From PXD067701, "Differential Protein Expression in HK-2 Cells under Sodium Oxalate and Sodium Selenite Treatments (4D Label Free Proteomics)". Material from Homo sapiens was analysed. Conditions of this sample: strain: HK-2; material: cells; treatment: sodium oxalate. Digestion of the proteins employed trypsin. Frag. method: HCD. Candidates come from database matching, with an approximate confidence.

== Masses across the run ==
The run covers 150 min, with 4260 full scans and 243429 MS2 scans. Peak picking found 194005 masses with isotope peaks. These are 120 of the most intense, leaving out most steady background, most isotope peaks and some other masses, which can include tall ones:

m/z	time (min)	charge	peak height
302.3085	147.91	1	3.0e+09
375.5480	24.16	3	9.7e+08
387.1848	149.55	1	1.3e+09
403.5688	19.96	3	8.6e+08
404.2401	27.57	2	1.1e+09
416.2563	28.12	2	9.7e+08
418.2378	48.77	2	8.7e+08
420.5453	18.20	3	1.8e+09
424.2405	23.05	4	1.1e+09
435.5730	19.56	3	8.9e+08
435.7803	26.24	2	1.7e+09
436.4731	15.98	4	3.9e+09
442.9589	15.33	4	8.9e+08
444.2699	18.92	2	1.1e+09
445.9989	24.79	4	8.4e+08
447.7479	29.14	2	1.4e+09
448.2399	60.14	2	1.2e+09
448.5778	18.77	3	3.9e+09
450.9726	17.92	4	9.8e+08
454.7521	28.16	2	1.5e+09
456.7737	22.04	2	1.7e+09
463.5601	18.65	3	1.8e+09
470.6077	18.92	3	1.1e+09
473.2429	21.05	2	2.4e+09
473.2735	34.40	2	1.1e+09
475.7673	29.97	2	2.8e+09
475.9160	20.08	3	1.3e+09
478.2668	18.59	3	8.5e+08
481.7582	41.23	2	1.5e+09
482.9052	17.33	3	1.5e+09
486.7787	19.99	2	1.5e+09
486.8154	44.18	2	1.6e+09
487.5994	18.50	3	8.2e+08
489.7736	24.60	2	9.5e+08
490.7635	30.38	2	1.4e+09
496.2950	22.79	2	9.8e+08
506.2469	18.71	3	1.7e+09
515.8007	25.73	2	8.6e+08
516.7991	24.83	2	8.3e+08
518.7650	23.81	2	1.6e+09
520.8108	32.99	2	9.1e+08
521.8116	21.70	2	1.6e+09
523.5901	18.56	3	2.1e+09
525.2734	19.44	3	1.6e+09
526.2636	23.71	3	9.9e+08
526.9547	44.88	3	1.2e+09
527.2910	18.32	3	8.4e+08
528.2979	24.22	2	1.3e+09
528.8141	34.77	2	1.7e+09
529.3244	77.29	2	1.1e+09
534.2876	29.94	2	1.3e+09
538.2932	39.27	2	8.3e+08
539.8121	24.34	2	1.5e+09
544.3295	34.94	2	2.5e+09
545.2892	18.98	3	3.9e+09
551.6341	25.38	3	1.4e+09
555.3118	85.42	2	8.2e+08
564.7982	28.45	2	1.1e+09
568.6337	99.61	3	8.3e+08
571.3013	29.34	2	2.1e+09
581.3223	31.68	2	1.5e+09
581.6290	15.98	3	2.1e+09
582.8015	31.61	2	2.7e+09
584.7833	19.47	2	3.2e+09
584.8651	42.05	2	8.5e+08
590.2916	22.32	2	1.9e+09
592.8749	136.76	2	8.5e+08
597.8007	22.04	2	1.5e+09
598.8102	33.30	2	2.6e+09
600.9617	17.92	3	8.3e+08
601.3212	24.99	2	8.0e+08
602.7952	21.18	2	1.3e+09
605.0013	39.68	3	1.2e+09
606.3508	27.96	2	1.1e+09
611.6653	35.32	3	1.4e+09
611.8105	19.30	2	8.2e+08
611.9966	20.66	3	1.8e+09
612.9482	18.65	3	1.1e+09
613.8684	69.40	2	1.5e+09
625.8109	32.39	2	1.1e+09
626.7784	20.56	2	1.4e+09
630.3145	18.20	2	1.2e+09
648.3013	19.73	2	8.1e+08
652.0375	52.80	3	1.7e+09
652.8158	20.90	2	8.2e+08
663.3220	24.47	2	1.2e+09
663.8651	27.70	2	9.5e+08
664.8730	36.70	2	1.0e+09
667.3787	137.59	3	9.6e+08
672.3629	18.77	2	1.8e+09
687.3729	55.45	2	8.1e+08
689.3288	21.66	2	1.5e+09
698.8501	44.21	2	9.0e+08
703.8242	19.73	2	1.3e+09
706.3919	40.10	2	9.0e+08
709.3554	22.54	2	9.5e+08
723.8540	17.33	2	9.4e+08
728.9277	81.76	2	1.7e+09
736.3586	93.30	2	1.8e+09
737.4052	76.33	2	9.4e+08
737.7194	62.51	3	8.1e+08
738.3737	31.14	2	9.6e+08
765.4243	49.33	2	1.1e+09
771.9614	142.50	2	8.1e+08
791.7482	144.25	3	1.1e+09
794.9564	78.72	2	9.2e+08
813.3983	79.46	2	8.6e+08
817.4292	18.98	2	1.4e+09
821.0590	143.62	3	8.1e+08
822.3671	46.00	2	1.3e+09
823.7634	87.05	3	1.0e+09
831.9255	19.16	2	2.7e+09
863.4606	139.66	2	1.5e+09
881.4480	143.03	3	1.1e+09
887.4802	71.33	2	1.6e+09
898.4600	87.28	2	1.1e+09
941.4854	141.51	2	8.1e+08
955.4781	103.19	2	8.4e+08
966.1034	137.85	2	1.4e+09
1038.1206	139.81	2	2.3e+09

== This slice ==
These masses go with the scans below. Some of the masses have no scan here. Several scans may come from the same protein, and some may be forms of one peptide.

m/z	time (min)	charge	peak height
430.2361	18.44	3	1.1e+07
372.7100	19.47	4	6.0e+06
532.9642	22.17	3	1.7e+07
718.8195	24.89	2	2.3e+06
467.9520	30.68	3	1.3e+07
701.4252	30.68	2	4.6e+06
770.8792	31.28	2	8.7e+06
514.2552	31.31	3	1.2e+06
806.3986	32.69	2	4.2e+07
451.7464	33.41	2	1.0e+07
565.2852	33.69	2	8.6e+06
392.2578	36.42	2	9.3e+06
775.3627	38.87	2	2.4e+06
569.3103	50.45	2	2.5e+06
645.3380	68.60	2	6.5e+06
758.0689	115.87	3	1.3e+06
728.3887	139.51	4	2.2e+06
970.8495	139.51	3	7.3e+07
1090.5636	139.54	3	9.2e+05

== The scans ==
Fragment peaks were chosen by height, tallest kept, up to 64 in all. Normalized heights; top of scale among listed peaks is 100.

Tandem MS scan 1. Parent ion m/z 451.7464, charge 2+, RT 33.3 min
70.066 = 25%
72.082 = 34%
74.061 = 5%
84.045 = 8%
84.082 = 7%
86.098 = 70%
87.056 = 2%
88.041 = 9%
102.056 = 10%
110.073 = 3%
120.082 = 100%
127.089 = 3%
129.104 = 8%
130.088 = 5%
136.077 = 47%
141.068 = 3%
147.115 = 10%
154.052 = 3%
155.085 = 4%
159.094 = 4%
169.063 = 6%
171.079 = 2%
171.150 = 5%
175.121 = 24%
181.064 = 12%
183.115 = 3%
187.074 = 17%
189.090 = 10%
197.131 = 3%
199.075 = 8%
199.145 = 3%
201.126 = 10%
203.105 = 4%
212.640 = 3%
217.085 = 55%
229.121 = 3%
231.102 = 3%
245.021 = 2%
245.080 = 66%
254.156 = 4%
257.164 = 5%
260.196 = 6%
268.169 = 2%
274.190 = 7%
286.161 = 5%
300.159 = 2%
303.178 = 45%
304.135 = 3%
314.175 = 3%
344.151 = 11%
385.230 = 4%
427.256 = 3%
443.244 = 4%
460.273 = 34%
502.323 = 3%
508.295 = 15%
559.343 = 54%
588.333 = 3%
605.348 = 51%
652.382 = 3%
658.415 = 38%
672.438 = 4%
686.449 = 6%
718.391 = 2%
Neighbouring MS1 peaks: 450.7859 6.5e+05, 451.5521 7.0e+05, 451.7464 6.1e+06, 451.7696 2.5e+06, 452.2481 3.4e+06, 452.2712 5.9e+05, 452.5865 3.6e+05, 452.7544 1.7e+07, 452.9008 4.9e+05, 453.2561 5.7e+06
Best hit: DEVVWVR
How sure: secure
Protein: Aspartate--tRNA ligase, cytoplasmic (DARS1, P14868)
Ion assignments: 72.082 (imm. V); 84.045 (imm. E-H2O); 88.041 (a(1)); 102.056 (imm. E); 159.094 (imm. W); 175.121 (y(1)); 217.085 (a(2)); 245.080 (b(2)); 257.164 (y(2)-NH3); 274.190 (y(2)); 344.151 (b(3)); 385.230 (y(6)-H2O 2+); 443.244 (y(3)-NH3); 460.273 (y(3)); 559.343 (y(4)); 658.415 (y(5))

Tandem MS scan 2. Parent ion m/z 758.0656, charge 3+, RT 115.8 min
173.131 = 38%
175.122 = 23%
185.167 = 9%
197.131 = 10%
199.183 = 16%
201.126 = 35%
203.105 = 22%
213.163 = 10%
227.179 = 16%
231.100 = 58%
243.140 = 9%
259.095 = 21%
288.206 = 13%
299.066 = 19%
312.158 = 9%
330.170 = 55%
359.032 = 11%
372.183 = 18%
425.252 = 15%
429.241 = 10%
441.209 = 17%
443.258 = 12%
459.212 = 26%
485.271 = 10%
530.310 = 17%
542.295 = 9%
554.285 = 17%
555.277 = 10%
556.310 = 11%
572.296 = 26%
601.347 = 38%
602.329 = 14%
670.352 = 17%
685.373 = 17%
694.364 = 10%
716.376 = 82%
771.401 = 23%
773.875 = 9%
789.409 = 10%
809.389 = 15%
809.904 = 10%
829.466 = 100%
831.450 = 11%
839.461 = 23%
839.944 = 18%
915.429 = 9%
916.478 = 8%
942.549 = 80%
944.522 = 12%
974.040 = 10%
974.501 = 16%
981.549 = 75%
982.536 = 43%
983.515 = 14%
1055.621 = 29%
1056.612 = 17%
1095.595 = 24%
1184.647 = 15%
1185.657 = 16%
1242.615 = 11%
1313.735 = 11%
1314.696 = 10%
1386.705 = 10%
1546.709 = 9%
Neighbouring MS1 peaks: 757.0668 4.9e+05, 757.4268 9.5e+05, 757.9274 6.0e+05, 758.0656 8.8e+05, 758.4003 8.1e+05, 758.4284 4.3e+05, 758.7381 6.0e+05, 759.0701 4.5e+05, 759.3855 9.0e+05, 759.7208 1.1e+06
Best hit: TEVVLLAC(+57.02)GSFNPITNMHLR
How sure: secure
Protein: Nicotinamide/nicotinic acid mononucleotide adenylyltransferase 1 (NMNAT1, Q9HAN9)
Ion assignments: 175.122 (y(1)); 203.105 (a(2)); 231.100 (b(2)); 288.206 (y(2)); 312.158 (b(3)-H2O); 330.170 (b(3)); 429.241 (b(4)); 556.310 (y(4)); 670.352 (y(5)); 771.401 (y(6)); 773.875 (y(13) 2+); 809.389 (y(14) 2+); 981.549 (y(8)); 1095.595 (y(9)); 1386.705 (y(12))
Likely interfering peptide: SLEELLLDANQLR (2+), giving 201.126 (b(2)); 459.212 (b(4)); 530.310 (y(4)); 572.296 (b(5)); 601.347 (y(5)); 716.376 (y(6)); 829.466 (y(7)); 942.549 (y(8))

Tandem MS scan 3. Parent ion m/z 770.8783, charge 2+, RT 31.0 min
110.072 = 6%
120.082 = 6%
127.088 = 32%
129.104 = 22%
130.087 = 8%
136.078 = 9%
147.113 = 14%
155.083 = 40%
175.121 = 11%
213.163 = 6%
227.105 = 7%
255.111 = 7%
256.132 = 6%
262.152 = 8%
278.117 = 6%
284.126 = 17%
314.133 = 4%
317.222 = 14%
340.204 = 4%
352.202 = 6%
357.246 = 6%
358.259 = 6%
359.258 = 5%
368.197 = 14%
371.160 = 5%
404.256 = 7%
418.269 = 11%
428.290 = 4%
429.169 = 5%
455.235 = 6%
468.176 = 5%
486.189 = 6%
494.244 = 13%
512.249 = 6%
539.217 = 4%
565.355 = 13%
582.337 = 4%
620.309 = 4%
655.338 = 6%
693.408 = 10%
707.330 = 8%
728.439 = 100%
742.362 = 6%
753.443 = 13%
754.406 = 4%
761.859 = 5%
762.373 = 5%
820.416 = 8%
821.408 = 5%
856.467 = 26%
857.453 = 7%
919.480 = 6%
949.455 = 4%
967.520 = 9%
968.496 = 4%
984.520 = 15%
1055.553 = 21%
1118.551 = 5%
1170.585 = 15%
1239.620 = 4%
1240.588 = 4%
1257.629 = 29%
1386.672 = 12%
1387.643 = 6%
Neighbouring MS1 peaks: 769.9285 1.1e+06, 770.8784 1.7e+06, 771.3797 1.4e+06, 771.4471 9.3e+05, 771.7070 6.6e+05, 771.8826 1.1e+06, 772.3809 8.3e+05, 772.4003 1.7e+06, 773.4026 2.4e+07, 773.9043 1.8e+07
Best hit: GPESDAQYQFTGIK
How sure: secure
Protein: ATP synthase F(0) complex subunit k, mitochondrial (ATP5MK, Q96IX5)
Ion assignments: 120.082 (imm. F); 127.088 (a(2)); 129.104 (y(1)-H2O); 130.087 (y(1)-NH3); 136.078 (imm. Y); 147.113 (y(1)); 155.083 (b(2)); 227.105 (int(PE)); 256.132 (a(3)); 284.126 (b(3)); 317.222 (y(3)); 371.160 (b(4)); 418.269 (y(4)); 429.169 (int(PESD)); 468.176 (b(5)-H2O); 486.189 (b(5)); 539.217 (b(6)-H2O); 620.309 (y(11)-H2O 2+); 693.408 (y(6)); 742.362 (y(13) 2+); 761.859 (parent-H2O 2+); 762.373 (parent-NH3 2+); 856.467 (y(7)); 984.520 (y(8)); 1055.553 (y(9)); 1170.585 (y(10)); 1239.620 (y(11)-H2O); 1240.588 (y(11)-NH3); 1257.629 (y(11)); 1386.672 (y(12))

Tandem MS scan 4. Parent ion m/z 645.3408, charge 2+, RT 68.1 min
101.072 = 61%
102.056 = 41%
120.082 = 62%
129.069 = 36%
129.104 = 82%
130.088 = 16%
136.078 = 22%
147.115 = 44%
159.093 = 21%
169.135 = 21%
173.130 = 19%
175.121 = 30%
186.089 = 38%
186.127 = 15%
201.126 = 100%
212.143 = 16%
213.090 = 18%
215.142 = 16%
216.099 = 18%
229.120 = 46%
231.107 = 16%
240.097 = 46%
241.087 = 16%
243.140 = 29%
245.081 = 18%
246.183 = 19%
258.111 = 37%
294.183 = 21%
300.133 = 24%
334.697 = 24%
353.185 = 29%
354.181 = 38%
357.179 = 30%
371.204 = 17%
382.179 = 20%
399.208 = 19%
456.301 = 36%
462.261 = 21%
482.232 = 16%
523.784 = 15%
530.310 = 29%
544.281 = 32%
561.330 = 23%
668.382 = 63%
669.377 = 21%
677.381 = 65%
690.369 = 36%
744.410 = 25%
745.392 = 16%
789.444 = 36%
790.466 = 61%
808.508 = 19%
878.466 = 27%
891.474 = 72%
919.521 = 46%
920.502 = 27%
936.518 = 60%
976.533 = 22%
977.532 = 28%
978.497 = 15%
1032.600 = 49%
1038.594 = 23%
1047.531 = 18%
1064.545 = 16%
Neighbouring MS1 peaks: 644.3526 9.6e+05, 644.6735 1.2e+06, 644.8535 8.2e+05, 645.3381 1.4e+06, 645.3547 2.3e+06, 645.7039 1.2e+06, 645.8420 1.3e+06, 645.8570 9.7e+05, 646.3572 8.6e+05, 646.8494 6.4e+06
Best hit: GGANVFTVSYFK
How sure: secure
Protein: Aspartate--tRNA ligase, cytoplasmic (DARS1, P14868)
Ion assignments: 120.082 (imm. F); 129.104 (y(1)-H2O); 130.088 (y(1)-NH3); 136.078 (imm. Y); 147.115 (y(1)); 186.089 (b(3)); 294.183 (y(2)); 300.133 (b(4)); 382.179 (b(5)-NH3); 399.208 (b(5)); 544.281 (y(4)); 744.410 (y(6)); 891.474 (y(7))

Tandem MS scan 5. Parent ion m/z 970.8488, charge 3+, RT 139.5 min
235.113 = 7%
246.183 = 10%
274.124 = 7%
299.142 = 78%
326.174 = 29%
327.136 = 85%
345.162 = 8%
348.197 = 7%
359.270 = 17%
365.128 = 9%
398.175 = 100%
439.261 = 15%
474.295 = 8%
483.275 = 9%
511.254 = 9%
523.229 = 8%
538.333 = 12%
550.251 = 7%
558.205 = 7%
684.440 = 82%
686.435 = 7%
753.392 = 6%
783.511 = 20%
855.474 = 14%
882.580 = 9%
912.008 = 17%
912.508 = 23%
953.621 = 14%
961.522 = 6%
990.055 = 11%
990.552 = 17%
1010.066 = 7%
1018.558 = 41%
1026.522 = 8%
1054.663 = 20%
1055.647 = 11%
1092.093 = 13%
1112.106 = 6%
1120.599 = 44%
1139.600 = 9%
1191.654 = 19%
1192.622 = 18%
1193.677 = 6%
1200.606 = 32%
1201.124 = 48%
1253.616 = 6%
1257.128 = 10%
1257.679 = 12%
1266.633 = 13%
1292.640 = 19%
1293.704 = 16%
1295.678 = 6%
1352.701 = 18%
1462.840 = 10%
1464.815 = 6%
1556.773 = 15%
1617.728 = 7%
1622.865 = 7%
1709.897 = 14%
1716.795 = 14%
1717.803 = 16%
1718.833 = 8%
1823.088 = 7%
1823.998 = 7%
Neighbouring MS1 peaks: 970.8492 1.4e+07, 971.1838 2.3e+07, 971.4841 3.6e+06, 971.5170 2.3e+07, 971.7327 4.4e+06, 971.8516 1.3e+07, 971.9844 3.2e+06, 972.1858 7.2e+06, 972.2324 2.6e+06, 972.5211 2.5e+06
Best hit: YYALC(+57.02)GFGGVLSC(+57.02)GLTHTAVVPLDLVK
How sure: secure
Protein: Isoform B of Solute carrier family 25 member 3 (SLC25A3, Q00325-2)
Ion assignments: 246.183 (y(2)); 274.124 (int(LC(+57.02))); 299.142 (a(2)); 326.174 (int(PLD)); 327.136 (b(2)); 345.162 (int(ALC(+57.02))); 359.270 (y(3)); 365.128 (int(C(+57.02)GF)); 398.175 (b(3)); 439.261 (int(PLDL)); 474.295 (y(4)); 511.254 (b(4)); 684.440 (y(6)); 783.511 (y(7)); 855.474 (y(16) 2+); 882.580 (y(8)); 912.008 (y(17) 2+); 912.508 (y(17) 2+ isotope); 953.621 (y(9)); 990.055 (y(19) 2+); 990.552 (y(19) 2+ isotope); 1010.066 (y(20)-NH3 2+); 1018.558 (y(20) 2+); 1054.663 (y(10)); 1092.093 (y(21) 2+); 1112.106 (y(22)-NH3 2+); 1120.599 (y(22) 2+); 1200.606 (y(23) 2+); 1462.840 (y(14)); 1622.865 (y(15)); 1709.897 (y(16))

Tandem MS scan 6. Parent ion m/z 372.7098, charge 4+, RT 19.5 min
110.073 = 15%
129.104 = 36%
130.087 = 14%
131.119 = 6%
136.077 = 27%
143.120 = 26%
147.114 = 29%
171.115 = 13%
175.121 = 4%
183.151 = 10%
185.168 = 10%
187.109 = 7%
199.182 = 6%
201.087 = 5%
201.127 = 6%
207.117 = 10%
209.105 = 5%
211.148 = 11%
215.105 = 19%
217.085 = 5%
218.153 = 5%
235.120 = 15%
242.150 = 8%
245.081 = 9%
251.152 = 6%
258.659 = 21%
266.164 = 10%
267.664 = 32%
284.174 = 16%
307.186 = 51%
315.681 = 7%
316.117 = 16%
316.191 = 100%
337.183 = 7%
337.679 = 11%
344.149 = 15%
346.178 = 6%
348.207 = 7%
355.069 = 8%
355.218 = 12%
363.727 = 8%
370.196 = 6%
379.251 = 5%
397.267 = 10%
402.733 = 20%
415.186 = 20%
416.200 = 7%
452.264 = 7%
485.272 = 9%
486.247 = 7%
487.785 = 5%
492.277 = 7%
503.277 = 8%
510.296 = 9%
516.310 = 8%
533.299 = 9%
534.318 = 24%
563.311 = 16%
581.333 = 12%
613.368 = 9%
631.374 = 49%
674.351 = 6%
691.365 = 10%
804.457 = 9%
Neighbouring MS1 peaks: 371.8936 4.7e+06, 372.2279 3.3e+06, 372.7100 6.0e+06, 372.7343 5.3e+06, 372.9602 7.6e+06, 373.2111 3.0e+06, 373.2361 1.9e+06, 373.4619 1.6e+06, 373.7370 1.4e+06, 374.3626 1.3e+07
Best hit: VDEAVAVLQAHHAK
How sure: secure
Protein: Polyadenylate-binding protein 4 (PABPC4, Q13310)
Ion assignments: 110.073 (imm. H); 129.104 (y(1)-H2O); 130.087 (y(1)-NH3); 147.114 (y(1)); 187.109 (a(2)); 201.127 (y(2)-NH3); 215.105 (b(2)); 218.153 (y(2)); 242.150 (int(AVA)); 316.117 (int(DEA)); 337.679 (y(6)-NH3 2+); 344.149 (b(3)); 355.218 (y(3)); 402.733 (y(7) 2+); 415.186 (b(4)); 452.264 (y(8) 2+); 487.785 (y(9) 2+); 492.277 (y(4)); 563.311 (y(5)); 674.351 (y(6)-NH3); 691.365 (y(6)); 804.457 (y(7))

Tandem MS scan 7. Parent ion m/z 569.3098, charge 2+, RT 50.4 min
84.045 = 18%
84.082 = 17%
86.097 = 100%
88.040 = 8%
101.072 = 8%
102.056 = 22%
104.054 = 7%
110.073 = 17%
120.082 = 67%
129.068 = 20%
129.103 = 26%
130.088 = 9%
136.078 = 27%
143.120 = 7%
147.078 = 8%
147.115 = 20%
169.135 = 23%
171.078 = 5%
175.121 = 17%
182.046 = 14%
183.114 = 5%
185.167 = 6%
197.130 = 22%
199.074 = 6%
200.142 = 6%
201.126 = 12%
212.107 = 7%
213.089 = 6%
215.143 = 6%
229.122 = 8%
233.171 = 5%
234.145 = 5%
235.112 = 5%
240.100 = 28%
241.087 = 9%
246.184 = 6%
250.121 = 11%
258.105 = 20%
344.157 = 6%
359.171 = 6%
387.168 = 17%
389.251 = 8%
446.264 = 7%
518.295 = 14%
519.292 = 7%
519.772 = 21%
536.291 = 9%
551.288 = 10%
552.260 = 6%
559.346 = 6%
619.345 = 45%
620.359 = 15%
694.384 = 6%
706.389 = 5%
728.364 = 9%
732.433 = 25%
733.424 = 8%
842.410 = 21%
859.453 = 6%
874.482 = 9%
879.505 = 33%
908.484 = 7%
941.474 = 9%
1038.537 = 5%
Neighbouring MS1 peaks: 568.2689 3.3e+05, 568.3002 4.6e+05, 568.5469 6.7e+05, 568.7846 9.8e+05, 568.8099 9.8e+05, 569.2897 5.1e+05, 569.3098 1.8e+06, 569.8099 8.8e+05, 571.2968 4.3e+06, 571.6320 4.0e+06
Best hit: VPVNFAEFSK
How sure: secure
Protein: High mobility group protein B3 (HMGB3, O15347)
Ion assignments: 84.045 (imm. E-H2O); 84.082 (imm. K-NH3); 102.056 (imm. E); 120.082 (imm. F); 129.103 (y(1)-H2O); 130.088 (y(1)-NH3); 147.115 (y(1)); 169.135 (a(2)); 197.130 (b(2)); 234.145 (y(2)); 519.772 (y(9) 2+); 728.364 (y(6)); 842.410 (y(7)); 941.474 (y(8)); 1038.537 (y(9))

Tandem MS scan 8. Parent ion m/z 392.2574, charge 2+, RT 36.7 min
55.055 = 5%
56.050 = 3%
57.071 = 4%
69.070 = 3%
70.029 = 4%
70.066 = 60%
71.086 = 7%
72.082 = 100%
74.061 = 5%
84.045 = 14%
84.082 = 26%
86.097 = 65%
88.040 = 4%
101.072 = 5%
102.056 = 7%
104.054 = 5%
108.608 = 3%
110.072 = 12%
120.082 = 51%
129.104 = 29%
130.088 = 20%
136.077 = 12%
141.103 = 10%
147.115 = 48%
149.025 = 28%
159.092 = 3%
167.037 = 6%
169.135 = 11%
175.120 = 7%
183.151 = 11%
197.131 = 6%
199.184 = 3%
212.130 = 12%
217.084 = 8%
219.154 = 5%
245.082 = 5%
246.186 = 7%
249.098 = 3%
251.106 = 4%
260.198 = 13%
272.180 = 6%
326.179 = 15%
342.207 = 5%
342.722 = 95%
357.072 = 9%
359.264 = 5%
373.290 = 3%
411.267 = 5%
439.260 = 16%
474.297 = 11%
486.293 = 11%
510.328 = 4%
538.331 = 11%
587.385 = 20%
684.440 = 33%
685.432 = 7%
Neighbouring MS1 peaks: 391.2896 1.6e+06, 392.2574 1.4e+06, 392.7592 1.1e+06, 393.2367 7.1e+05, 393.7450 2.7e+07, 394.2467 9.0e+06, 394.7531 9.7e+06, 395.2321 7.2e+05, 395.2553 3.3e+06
Compared with scan 5, this peptide measures about 2127.02 Da lighter. Recurring here: scan 5's y(2), y(3), y(4) and y(6).
Best hit: VPLDLVK
How sure: secure
Protein: Isoform B of Solute carrier family 25 member 3 (SLC25A3, Q00325-2) (or a close relative)
Ion assignments: 70.066 (imm. P); 72.082 (imm. V); 84.082 (imm. K-NH3); 86.097 (imm. L/I); 88.040 (imm. D); 129.104 (y(1)-H2O); 130.088 (y(1)-NH3); 147.115 (y(1)); 169.135 (a(2)); 197.131 (b(2)); 246.186 (y(2)); 342.207 (int(LDL)); 342.722 (y(6) 2+); 359.264 (y(3)); 439.260 (int(PLDL)); 474.297 (y(4)); 538.331 (b(5)); 587.385 (y(5)); 684.440 (y(6))

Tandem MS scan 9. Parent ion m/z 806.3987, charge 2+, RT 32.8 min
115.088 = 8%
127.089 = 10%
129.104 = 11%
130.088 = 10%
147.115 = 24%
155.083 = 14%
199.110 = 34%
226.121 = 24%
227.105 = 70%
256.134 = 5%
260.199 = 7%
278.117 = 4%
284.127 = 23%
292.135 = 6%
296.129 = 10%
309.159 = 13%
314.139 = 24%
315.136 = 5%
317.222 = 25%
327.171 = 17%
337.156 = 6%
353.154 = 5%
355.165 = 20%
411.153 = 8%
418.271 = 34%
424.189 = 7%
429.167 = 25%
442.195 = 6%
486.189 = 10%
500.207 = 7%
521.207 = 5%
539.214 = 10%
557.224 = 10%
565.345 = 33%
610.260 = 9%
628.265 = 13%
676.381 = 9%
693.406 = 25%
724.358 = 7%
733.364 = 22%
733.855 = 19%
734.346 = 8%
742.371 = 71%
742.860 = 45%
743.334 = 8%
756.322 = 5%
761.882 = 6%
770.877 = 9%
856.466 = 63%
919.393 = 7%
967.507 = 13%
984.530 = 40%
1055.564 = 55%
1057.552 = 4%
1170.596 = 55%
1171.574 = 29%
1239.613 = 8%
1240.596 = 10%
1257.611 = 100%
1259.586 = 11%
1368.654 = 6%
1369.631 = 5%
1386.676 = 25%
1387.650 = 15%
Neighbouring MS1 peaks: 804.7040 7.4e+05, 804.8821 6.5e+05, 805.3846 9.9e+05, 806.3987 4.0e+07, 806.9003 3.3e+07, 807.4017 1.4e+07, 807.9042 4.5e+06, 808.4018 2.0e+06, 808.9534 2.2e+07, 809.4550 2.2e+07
Against scan 3, this peptide measures about 71.04 Da heavier. Recurring here: that scan's y(6), y(7), y(8), y(9), y(10), y(11), y(12) and y(13) 2+. Shifted by that mass: scan 3's b(2) to 226.121 (b(3) here), b(3) to 355.165 (b(4) here), b(4) to 442.195 (b(5) here), b(5) to 557.224 (b(6) here).
Best hit: AGPESDAQYQFTGIK
How sure: secure
Protein: ATP synthase F(0) complex subunit k, mitochondrial (ATP5MK, Q96IX5)
Ion assignments: 127.089 (int(GP-CO)); 129.104 (y(1)-H2O); 130.088 (y(1)-NH3); 147.115 (y(1)); 155.083 (int(GP)); 199.110 (int(PE-CO)); 226.121 (b(3)); 227.105 (int(PE)); 260.199 (y(2)); 284.127 (int(GPE)); 292.135 (int(QY)); 296.129 (int(PES-H2O)); 314.139 (int(PES)); 315.136 (int(DAQ)); 317.222 (y(3)); 327.171 (a(4)); 337.156 (b(4)-H2O); 355.165 (b(4)); 418.271 (y(4)); 424.189 (b(5)-H2O); 429.167 (int(PESD)); 442.195 (b(5)); 500.207 (int(PESDA)); 539.214 (b(6)-H2O); 557.224 (b(6)); 565.345 (y(5)); 610.260 (b(7)-H2O); 628.265 (b(7)); 676.381 (y(6)-NH3); 693.406 (y(6)); 733.364 (y(13)-H2O 2+); 733.855 (y(13)-NH3 2+); 742.371 (y(13) 2+); 756.322 (b(8)); 761.882 (y(14)-H2O 2+); 770.877 (y(14) 2+); 856.466 (y(7)); 919.393 (b(9)); 967.507 (y(8)-NH3); 984.530 (y(8)); 1055.564 (y(9)); 1170.596 (y(10)); 1239.613 (y(11)-H2O); 1240.596 (y(11)-NH3); 1257.611 (y(11)); 1368.654 (y(12)-H2O); 1369.631 (y(12)-NH3); 1386.676 (y(12))

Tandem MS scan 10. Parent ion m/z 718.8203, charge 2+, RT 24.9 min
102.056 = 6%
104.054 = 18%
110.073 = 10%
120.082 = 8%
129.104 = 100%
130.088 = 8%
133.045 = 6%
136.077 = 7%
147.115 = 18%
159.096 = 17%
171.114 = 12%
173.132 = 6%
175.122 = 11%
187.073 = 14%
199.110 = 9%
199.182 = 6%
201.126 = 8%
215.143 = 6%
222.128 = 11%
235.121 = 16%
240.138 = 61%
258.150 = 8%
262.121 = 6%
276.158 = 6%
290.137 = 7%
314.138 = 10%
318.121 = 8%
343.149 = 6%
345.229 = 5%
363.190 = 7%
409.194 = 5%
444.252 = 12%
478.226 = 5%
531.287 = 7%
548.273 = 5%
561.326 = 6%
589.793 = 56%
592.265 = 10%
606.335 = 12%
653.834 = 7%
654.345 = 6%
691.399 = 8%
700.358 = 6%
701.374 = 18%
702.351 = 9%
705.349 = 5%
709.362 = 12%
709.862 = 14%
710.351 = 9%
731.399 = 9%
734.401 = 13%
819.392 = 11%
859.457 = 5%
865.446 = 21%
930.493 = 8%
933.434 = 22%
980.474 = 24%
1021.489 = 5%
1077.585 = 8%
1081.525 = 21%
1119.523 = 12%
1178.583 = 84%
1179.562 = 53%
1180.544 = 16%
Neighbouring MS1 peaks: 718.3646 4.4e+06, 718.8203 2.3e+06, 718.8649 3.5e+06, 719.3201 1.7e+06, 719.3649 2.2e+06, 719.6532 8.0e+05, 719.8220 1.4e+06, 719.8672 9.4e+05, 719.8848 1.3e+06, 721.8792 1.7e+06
Best hit: GEMWNNLNDSEK
How sure: probable
Protein: High mobility group protein B3 (HMGB3, O15347)
Ion assignments: 102.056 (imm. E); 104.054 (imm. M); 129.104 (y(1)-H2O); 130.088 (y(1)-NH3); 147.115 (y(1)); 159.096 (imm. W); 187.073 (b(2)); 258.150 (y(2)-H2O); 276.158 (y(2)); 318.121 (b(3)); 363.190 (y(3)); 478.226 (y(4)); 592.265 (y(5)); 705.349 (y(6)); 819.392 (y(7)); 933.434 (y(8)); 1119.523 (y(9))

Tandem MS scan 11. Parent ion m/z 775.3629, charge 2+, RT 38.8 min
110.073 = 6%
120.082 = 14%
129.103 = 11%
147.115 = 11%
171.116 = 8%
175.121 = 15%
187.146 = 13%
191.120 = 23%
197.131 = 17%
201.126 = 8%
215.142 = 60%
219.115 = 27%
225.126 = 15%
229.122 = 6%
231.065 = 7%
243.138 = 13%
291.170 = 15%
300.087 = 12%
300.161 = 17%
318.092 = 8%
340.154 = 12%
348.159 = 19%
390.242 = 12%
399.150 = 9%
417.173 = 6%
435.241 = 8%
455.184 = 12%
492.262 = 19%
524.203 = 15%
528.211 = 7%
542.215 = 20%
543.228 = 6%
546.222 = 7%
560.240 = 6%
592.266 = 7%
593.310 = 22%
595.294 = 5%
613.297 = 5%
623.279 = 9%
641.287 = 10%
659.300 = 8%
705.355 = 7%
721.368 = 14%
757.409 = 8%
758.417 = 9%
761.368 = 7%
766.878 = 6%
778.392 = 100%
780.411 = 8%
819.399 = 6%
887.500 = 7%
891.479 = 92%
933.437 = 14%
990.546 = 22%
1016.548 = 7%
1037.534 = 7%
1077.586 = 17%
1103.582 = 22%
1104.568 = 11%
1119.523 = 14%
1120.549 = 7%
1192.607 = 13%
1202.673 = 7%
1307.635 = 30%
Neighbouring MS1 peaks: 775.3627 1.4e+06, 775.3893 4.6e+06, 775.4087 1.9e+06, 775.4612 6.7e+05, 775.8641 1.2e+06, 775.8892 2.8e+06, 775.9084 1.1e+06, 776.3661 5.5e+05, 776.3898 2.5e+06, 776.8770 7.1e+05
Compared with scan 10, this peptide measures about 113.09 Da heavier. Shared peaks include that scan's y(1), y(5), y(6), y(7), y(8) and y(9). Shifted by that mass: that scan's b(2) to 300.161 (b(3) here).
Best hit: LGEMWNNLNDSEK
How sure: probable
Protein: High mobility group protein B3 (HMGB3, O15347)
Ion assignments: 129.103 (y(1)-H2O); 147.115 (y(1)); 171.116 (b(2)); 300.161 (b(3)); 592.266 (y(5)); 705.355 (y(6)); 819.399 (y(7)); 933.437 (y(8)); 1119.523 (y(9))
Likely interfering peptide: EIDDSVLGQTGPYR (2+), giving 175.121 (y(1)); 243.138 (b(2)); 435.241 (y(3)); 492.262 (y(4)); 593.310 (y(5)); 659.300 (b(6)); 778.392 (y(7)); 891.479 (y(8)); 990.546 (y(9)); 1077.586 (y(10)); 1192.607 (y(11)); 1307.635 (y(12))

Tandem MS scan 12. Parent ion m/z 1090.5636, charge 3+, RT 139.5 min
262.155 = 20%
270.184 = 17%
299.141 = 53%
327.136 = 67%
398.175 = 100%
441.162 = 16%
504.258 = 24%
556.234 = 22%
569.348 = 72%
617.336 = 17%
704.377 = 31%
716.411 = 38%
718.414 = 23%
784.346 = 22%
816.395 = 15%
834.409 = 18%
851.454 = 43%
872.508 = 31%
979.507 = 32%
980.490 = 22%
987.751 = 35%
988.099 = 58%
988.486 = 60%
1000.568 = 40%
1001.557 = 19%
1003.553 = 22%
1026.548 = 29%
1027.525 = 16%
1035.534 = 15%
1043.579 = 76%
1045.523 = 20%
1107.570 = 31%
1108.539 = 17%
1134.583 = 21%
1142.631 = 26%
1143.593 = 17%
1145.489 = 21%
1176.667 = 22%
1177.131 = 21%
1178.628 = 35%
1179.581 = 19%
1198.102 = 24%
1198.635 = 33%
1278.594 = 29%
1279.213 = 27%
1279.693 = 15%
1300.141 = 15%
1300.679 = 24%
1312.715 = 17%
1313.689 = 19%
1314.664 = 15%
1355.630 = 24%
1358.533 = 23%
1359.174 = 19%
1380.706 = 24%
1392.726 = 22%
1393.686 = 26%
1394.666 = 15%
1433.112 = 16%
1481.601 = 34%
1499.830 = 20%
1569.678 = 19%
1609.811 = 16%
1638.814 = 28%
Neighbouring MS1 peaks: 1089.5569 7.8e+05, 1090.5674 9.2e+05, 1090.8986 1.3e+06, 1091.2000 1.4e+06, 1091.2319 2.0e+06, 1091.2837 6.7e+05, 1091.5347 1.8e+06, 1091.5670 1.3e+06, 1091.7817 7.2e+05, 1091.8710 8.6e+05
Best hit: YYALC(+57.02)GFGGVLSC(+57.02)GLTHTAVVPLDLVK(+43.01)C(+57.02)R
How sure: outside chance
Protein: Isoform B of Solute carrier family 25 member 3 (SLC25A3, Q00325-2), if the peptide is right
Ion assignments: 270.184 (int(GVL)); 299.141 (a(2)); 327.136 (b(2)); 398.175 (b(3)); 718.414 (y(5)); 816.395 (y(6)-NH3); 1026.548 (y(8)-NH3); 1043.579 (y(8)); 1142.631 (y(9)); 1312.715 (y(11))

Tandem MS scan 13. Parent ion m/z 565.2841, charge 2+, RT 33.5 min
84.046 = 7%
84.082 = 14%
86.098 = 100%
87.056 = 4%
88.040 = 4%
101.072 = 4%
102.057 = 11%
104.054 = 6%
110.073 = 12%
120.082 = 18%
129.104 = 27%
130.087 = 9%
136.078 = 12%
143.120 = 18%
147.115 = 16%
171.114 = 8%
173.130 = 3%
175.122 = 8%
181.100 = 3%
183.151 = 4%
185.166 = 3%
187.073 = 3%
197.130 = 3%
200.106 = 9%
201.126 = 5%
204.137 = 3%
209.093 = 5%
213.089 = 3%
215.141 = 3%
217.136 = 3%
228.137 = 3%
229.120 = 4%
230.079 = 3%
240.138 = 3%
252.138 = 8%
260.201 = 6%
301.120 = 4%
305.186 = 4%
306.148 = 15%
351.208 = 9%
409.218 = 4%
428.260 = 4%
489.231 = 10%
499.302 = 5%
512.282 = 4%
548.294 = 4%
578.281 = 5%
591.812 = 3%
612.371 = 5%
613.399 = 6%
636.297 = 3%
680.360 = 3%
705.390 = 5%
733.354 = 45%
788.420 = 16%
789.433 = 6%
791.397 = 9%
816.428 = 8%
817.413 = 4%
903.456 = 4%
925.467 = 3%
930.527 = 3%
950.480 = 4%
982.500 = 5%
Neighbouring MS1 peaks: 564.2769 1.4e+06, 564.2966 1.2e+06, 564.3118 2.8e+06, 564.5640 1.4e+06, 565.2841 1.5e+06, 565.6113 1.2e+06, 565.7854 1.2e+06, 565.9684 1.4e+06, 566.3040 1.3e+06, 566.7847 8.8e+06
Best hit: EPAVPFPC(+57.02)GR
How sure: secure
Protein: Coagulation factor IX (F9, P00740)
Ion assignments: 84.046 (imm. E-H2O); 102.057 (a(1)); 120.082 (imm. F); 175.122 (y(1)); 209.093 (b(2)-H2O); 489.231 (y(4)); 636.297 (y(5)); 733.354 (y(6)); 903.456 (y(8))

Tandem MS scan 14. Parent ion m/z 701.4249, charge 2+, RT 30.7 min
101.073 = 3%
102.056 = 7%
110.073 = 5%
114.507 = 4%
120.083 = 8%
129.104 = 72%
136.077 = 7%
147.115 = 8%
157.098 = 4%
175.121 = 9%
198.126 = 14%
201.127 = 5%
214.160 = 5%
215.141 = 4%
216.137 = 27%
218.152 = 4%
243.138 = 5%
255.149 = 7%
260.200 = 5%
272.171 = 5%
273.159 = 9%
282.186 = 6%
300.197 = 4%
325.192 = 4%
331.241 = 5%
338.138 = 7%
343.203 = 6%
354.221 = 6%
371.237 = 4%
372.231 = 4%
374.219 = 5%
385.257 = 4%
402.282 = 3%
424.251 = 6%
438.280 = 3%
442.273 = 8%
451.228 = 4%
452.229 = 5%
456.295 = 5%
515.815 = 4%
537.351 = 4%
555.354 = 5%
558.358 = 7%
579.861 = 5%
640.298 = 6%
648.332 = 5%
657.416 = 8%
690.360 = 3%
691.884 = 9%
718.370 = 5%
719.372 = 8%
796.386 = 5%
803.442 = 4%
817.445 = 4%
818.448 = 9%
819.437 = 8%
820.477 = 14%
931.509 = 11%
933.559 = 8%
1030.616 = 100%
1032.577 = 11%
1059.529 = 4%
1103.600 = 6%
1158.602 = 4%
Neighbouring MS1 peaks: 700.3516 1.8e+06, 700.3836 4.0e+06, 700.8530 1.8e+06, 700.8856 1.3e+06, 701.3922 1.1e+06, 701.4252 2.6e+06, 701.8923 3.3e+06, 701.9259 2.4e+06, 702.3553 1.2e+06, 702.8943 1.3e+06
Best hit: VGSKPLYVALAQR
How sure: secure
Protein: Polyadenylate-binding protein 4 (PABPC4, Q13310)
Ion assignments: 101.073 (imm. Q); 129.104 (a(2)); 136.077 (imm. Y); 157.098 (b(2)); 175.121 (y(1)); 216.137 (a(3)); 255.149 (int(GSK-H2O)); 273.159 (int(GSK)); 354.221 (b(4)-H2O); 372.231 (b(4)); 374.219 (y(3)); 515.815 (y(9) 2+); 579.861 (y(10) 2+); 657.416 (y(6)); 803.442 (y(7)-NH3); 820.477 (y(7)); 933.559 (y(8)); 1030.616 (y(9))

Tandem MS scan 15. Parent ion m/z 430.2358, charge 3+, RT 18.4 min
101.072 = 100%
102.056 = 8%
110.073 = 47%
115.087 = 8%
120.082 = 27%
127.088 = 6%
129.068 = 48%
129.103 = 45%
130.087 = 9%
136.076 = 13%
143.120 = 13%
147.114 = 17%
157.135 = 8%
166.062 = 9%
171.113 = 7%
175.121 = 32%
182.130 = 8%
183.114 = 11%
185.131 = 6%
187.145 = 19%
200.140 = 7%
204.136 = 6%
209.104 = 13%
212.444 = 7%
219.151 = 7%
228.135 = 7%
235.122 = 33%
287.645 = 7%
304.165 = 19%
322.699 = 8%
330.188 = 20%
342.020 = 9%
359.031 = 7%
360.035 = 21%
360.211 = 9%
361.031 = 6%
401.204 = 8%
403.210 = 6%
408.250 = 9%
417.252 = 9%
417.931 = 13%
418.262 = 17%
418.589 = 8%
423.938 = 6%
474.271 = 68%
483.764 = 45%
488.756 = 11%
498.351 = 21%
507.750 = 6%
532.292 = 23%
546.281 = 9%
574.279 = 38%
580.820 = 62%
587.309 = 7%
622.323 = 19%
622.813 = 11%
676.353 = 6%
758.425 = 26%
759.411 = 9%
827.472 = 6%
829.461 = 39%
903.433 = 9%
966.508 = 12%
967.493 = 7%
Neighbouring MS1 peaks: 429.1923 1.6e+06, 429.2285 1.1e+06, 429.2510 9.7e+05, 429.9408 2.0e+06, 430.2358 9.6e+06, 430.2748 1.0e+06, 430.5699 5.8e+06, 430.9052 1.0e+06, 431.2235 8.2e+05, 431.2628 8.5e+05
Best hit: GAPPHAGGGIGLER
How sure: secure
Protein: Aspartate--tRNA ligase, cytoplasmic (DARS1, P14868)
Ion assignments: 101.072 (a(2)); 102.056 (imm. E); 110.073 (imm. H); 129.068 (b(2)); 143.120 (int(GI-CO)); 171.113 (int(GI)); 175.121 (y(1)); 209.104 (int(HA)); 228.135 (int(GGI)); 235.122 (int(PH)); 304.165 (y(2)); 417.252 (y(3)); 474.271 (y(4)); 483.764 (y(10) 2+); 532.292 (y(11) 2+); 580.820 (y(12) 2+); 758.425 (y(8)); 829.461 (y(9))

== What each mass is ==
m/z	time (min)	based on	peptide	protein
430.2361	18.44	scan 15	GAPPHAGGGIGLER	DARS1
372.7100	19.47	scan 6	VDEAVAVLQAHHAK	PABPC4
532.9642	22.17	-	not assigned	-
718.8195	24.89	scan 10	GEMWNNLNDSEK	HMGB3
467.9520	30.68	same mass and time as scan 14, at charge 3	VGSKPLYVALAQR	PABPC4
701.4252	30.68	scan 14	VGSKPLYVALAQR	PABPC4
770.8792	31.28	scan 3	GPESDAQYQFTGIK	ATP5MK
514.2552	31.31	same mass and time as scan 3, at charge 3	GPESDAQYQFTGIK	ATP5MK
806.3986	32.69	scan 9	AGPESDAQYQFTGIK	ATP5MK
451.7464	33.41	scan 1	DEVVWVR	DARS1
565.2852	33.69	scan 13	EPAVPFPC(+57.02)GR	F9
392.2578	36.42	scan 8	VPLDLVK	SLC25A3 (or a close relative)
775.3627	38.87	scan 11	LGEMWNNLNDSEK	HMGB3
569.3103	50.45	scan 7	VPVNFAEFSK	HMGB3
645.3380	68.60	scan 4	GGANVFTVSYFK	DARS1
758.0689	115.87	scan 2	TEVVLLAC(+57.02)GSFNPITNMHLR	NMNAT1
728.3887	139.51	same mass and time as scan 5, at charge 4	YYALC(+57.02)GFGGVLSC(+57.02)GLTHTAVVPLDLVK	SLC25A3
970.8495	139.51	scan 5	YYALC(+57.02)GFGGVLSC(+57.02)GLTHTAVVPLDLVK	SLC25A3
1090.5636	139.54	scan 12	YYALC(+57.02)GFGGVLSC(+57.02)GLTHTAVVPLDLVK(+43.01)C(+57.02)R (only a guess)	SLC25A3, if the peptide is right

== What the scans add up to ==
- Scans 1, 4 and 15: 3 peptides of Aspartate--tRNA ligase, cytoplasmic (DARS1, P14868). These scans cover residues 57-63, 230-241 and 462-475 of its 501 residues.
- Scans 3 and 9: 2 peptides of ATP synthase F(0) complex subunit k, mitochondrial (ATP5MK, Q96IX5). These scans cover residues 2-16 of its 58 residues.
- Scans 5 and 8: 2 peptides of Isoform B of Solute carrier family 25 member 3 (SLC25A3, Q00325-2). These scans cover residues 63-89 of its 361 residues. 1 of the peptides could also come from a close relative. Scan 12 may belong here too.
- Scans 6 and 14: 2 peptides of Polyadenylate-binding protein 4 (PABPC4, Q13310). These scans cover residues 358-370 and 616-629 of its 644 residues.
- Scans 7, 10 and 11: 3 peptides of High mobility group protein B3 (HMGB3, O15347). These scans cover residues 34-43 and 127-139 of its 200 residues.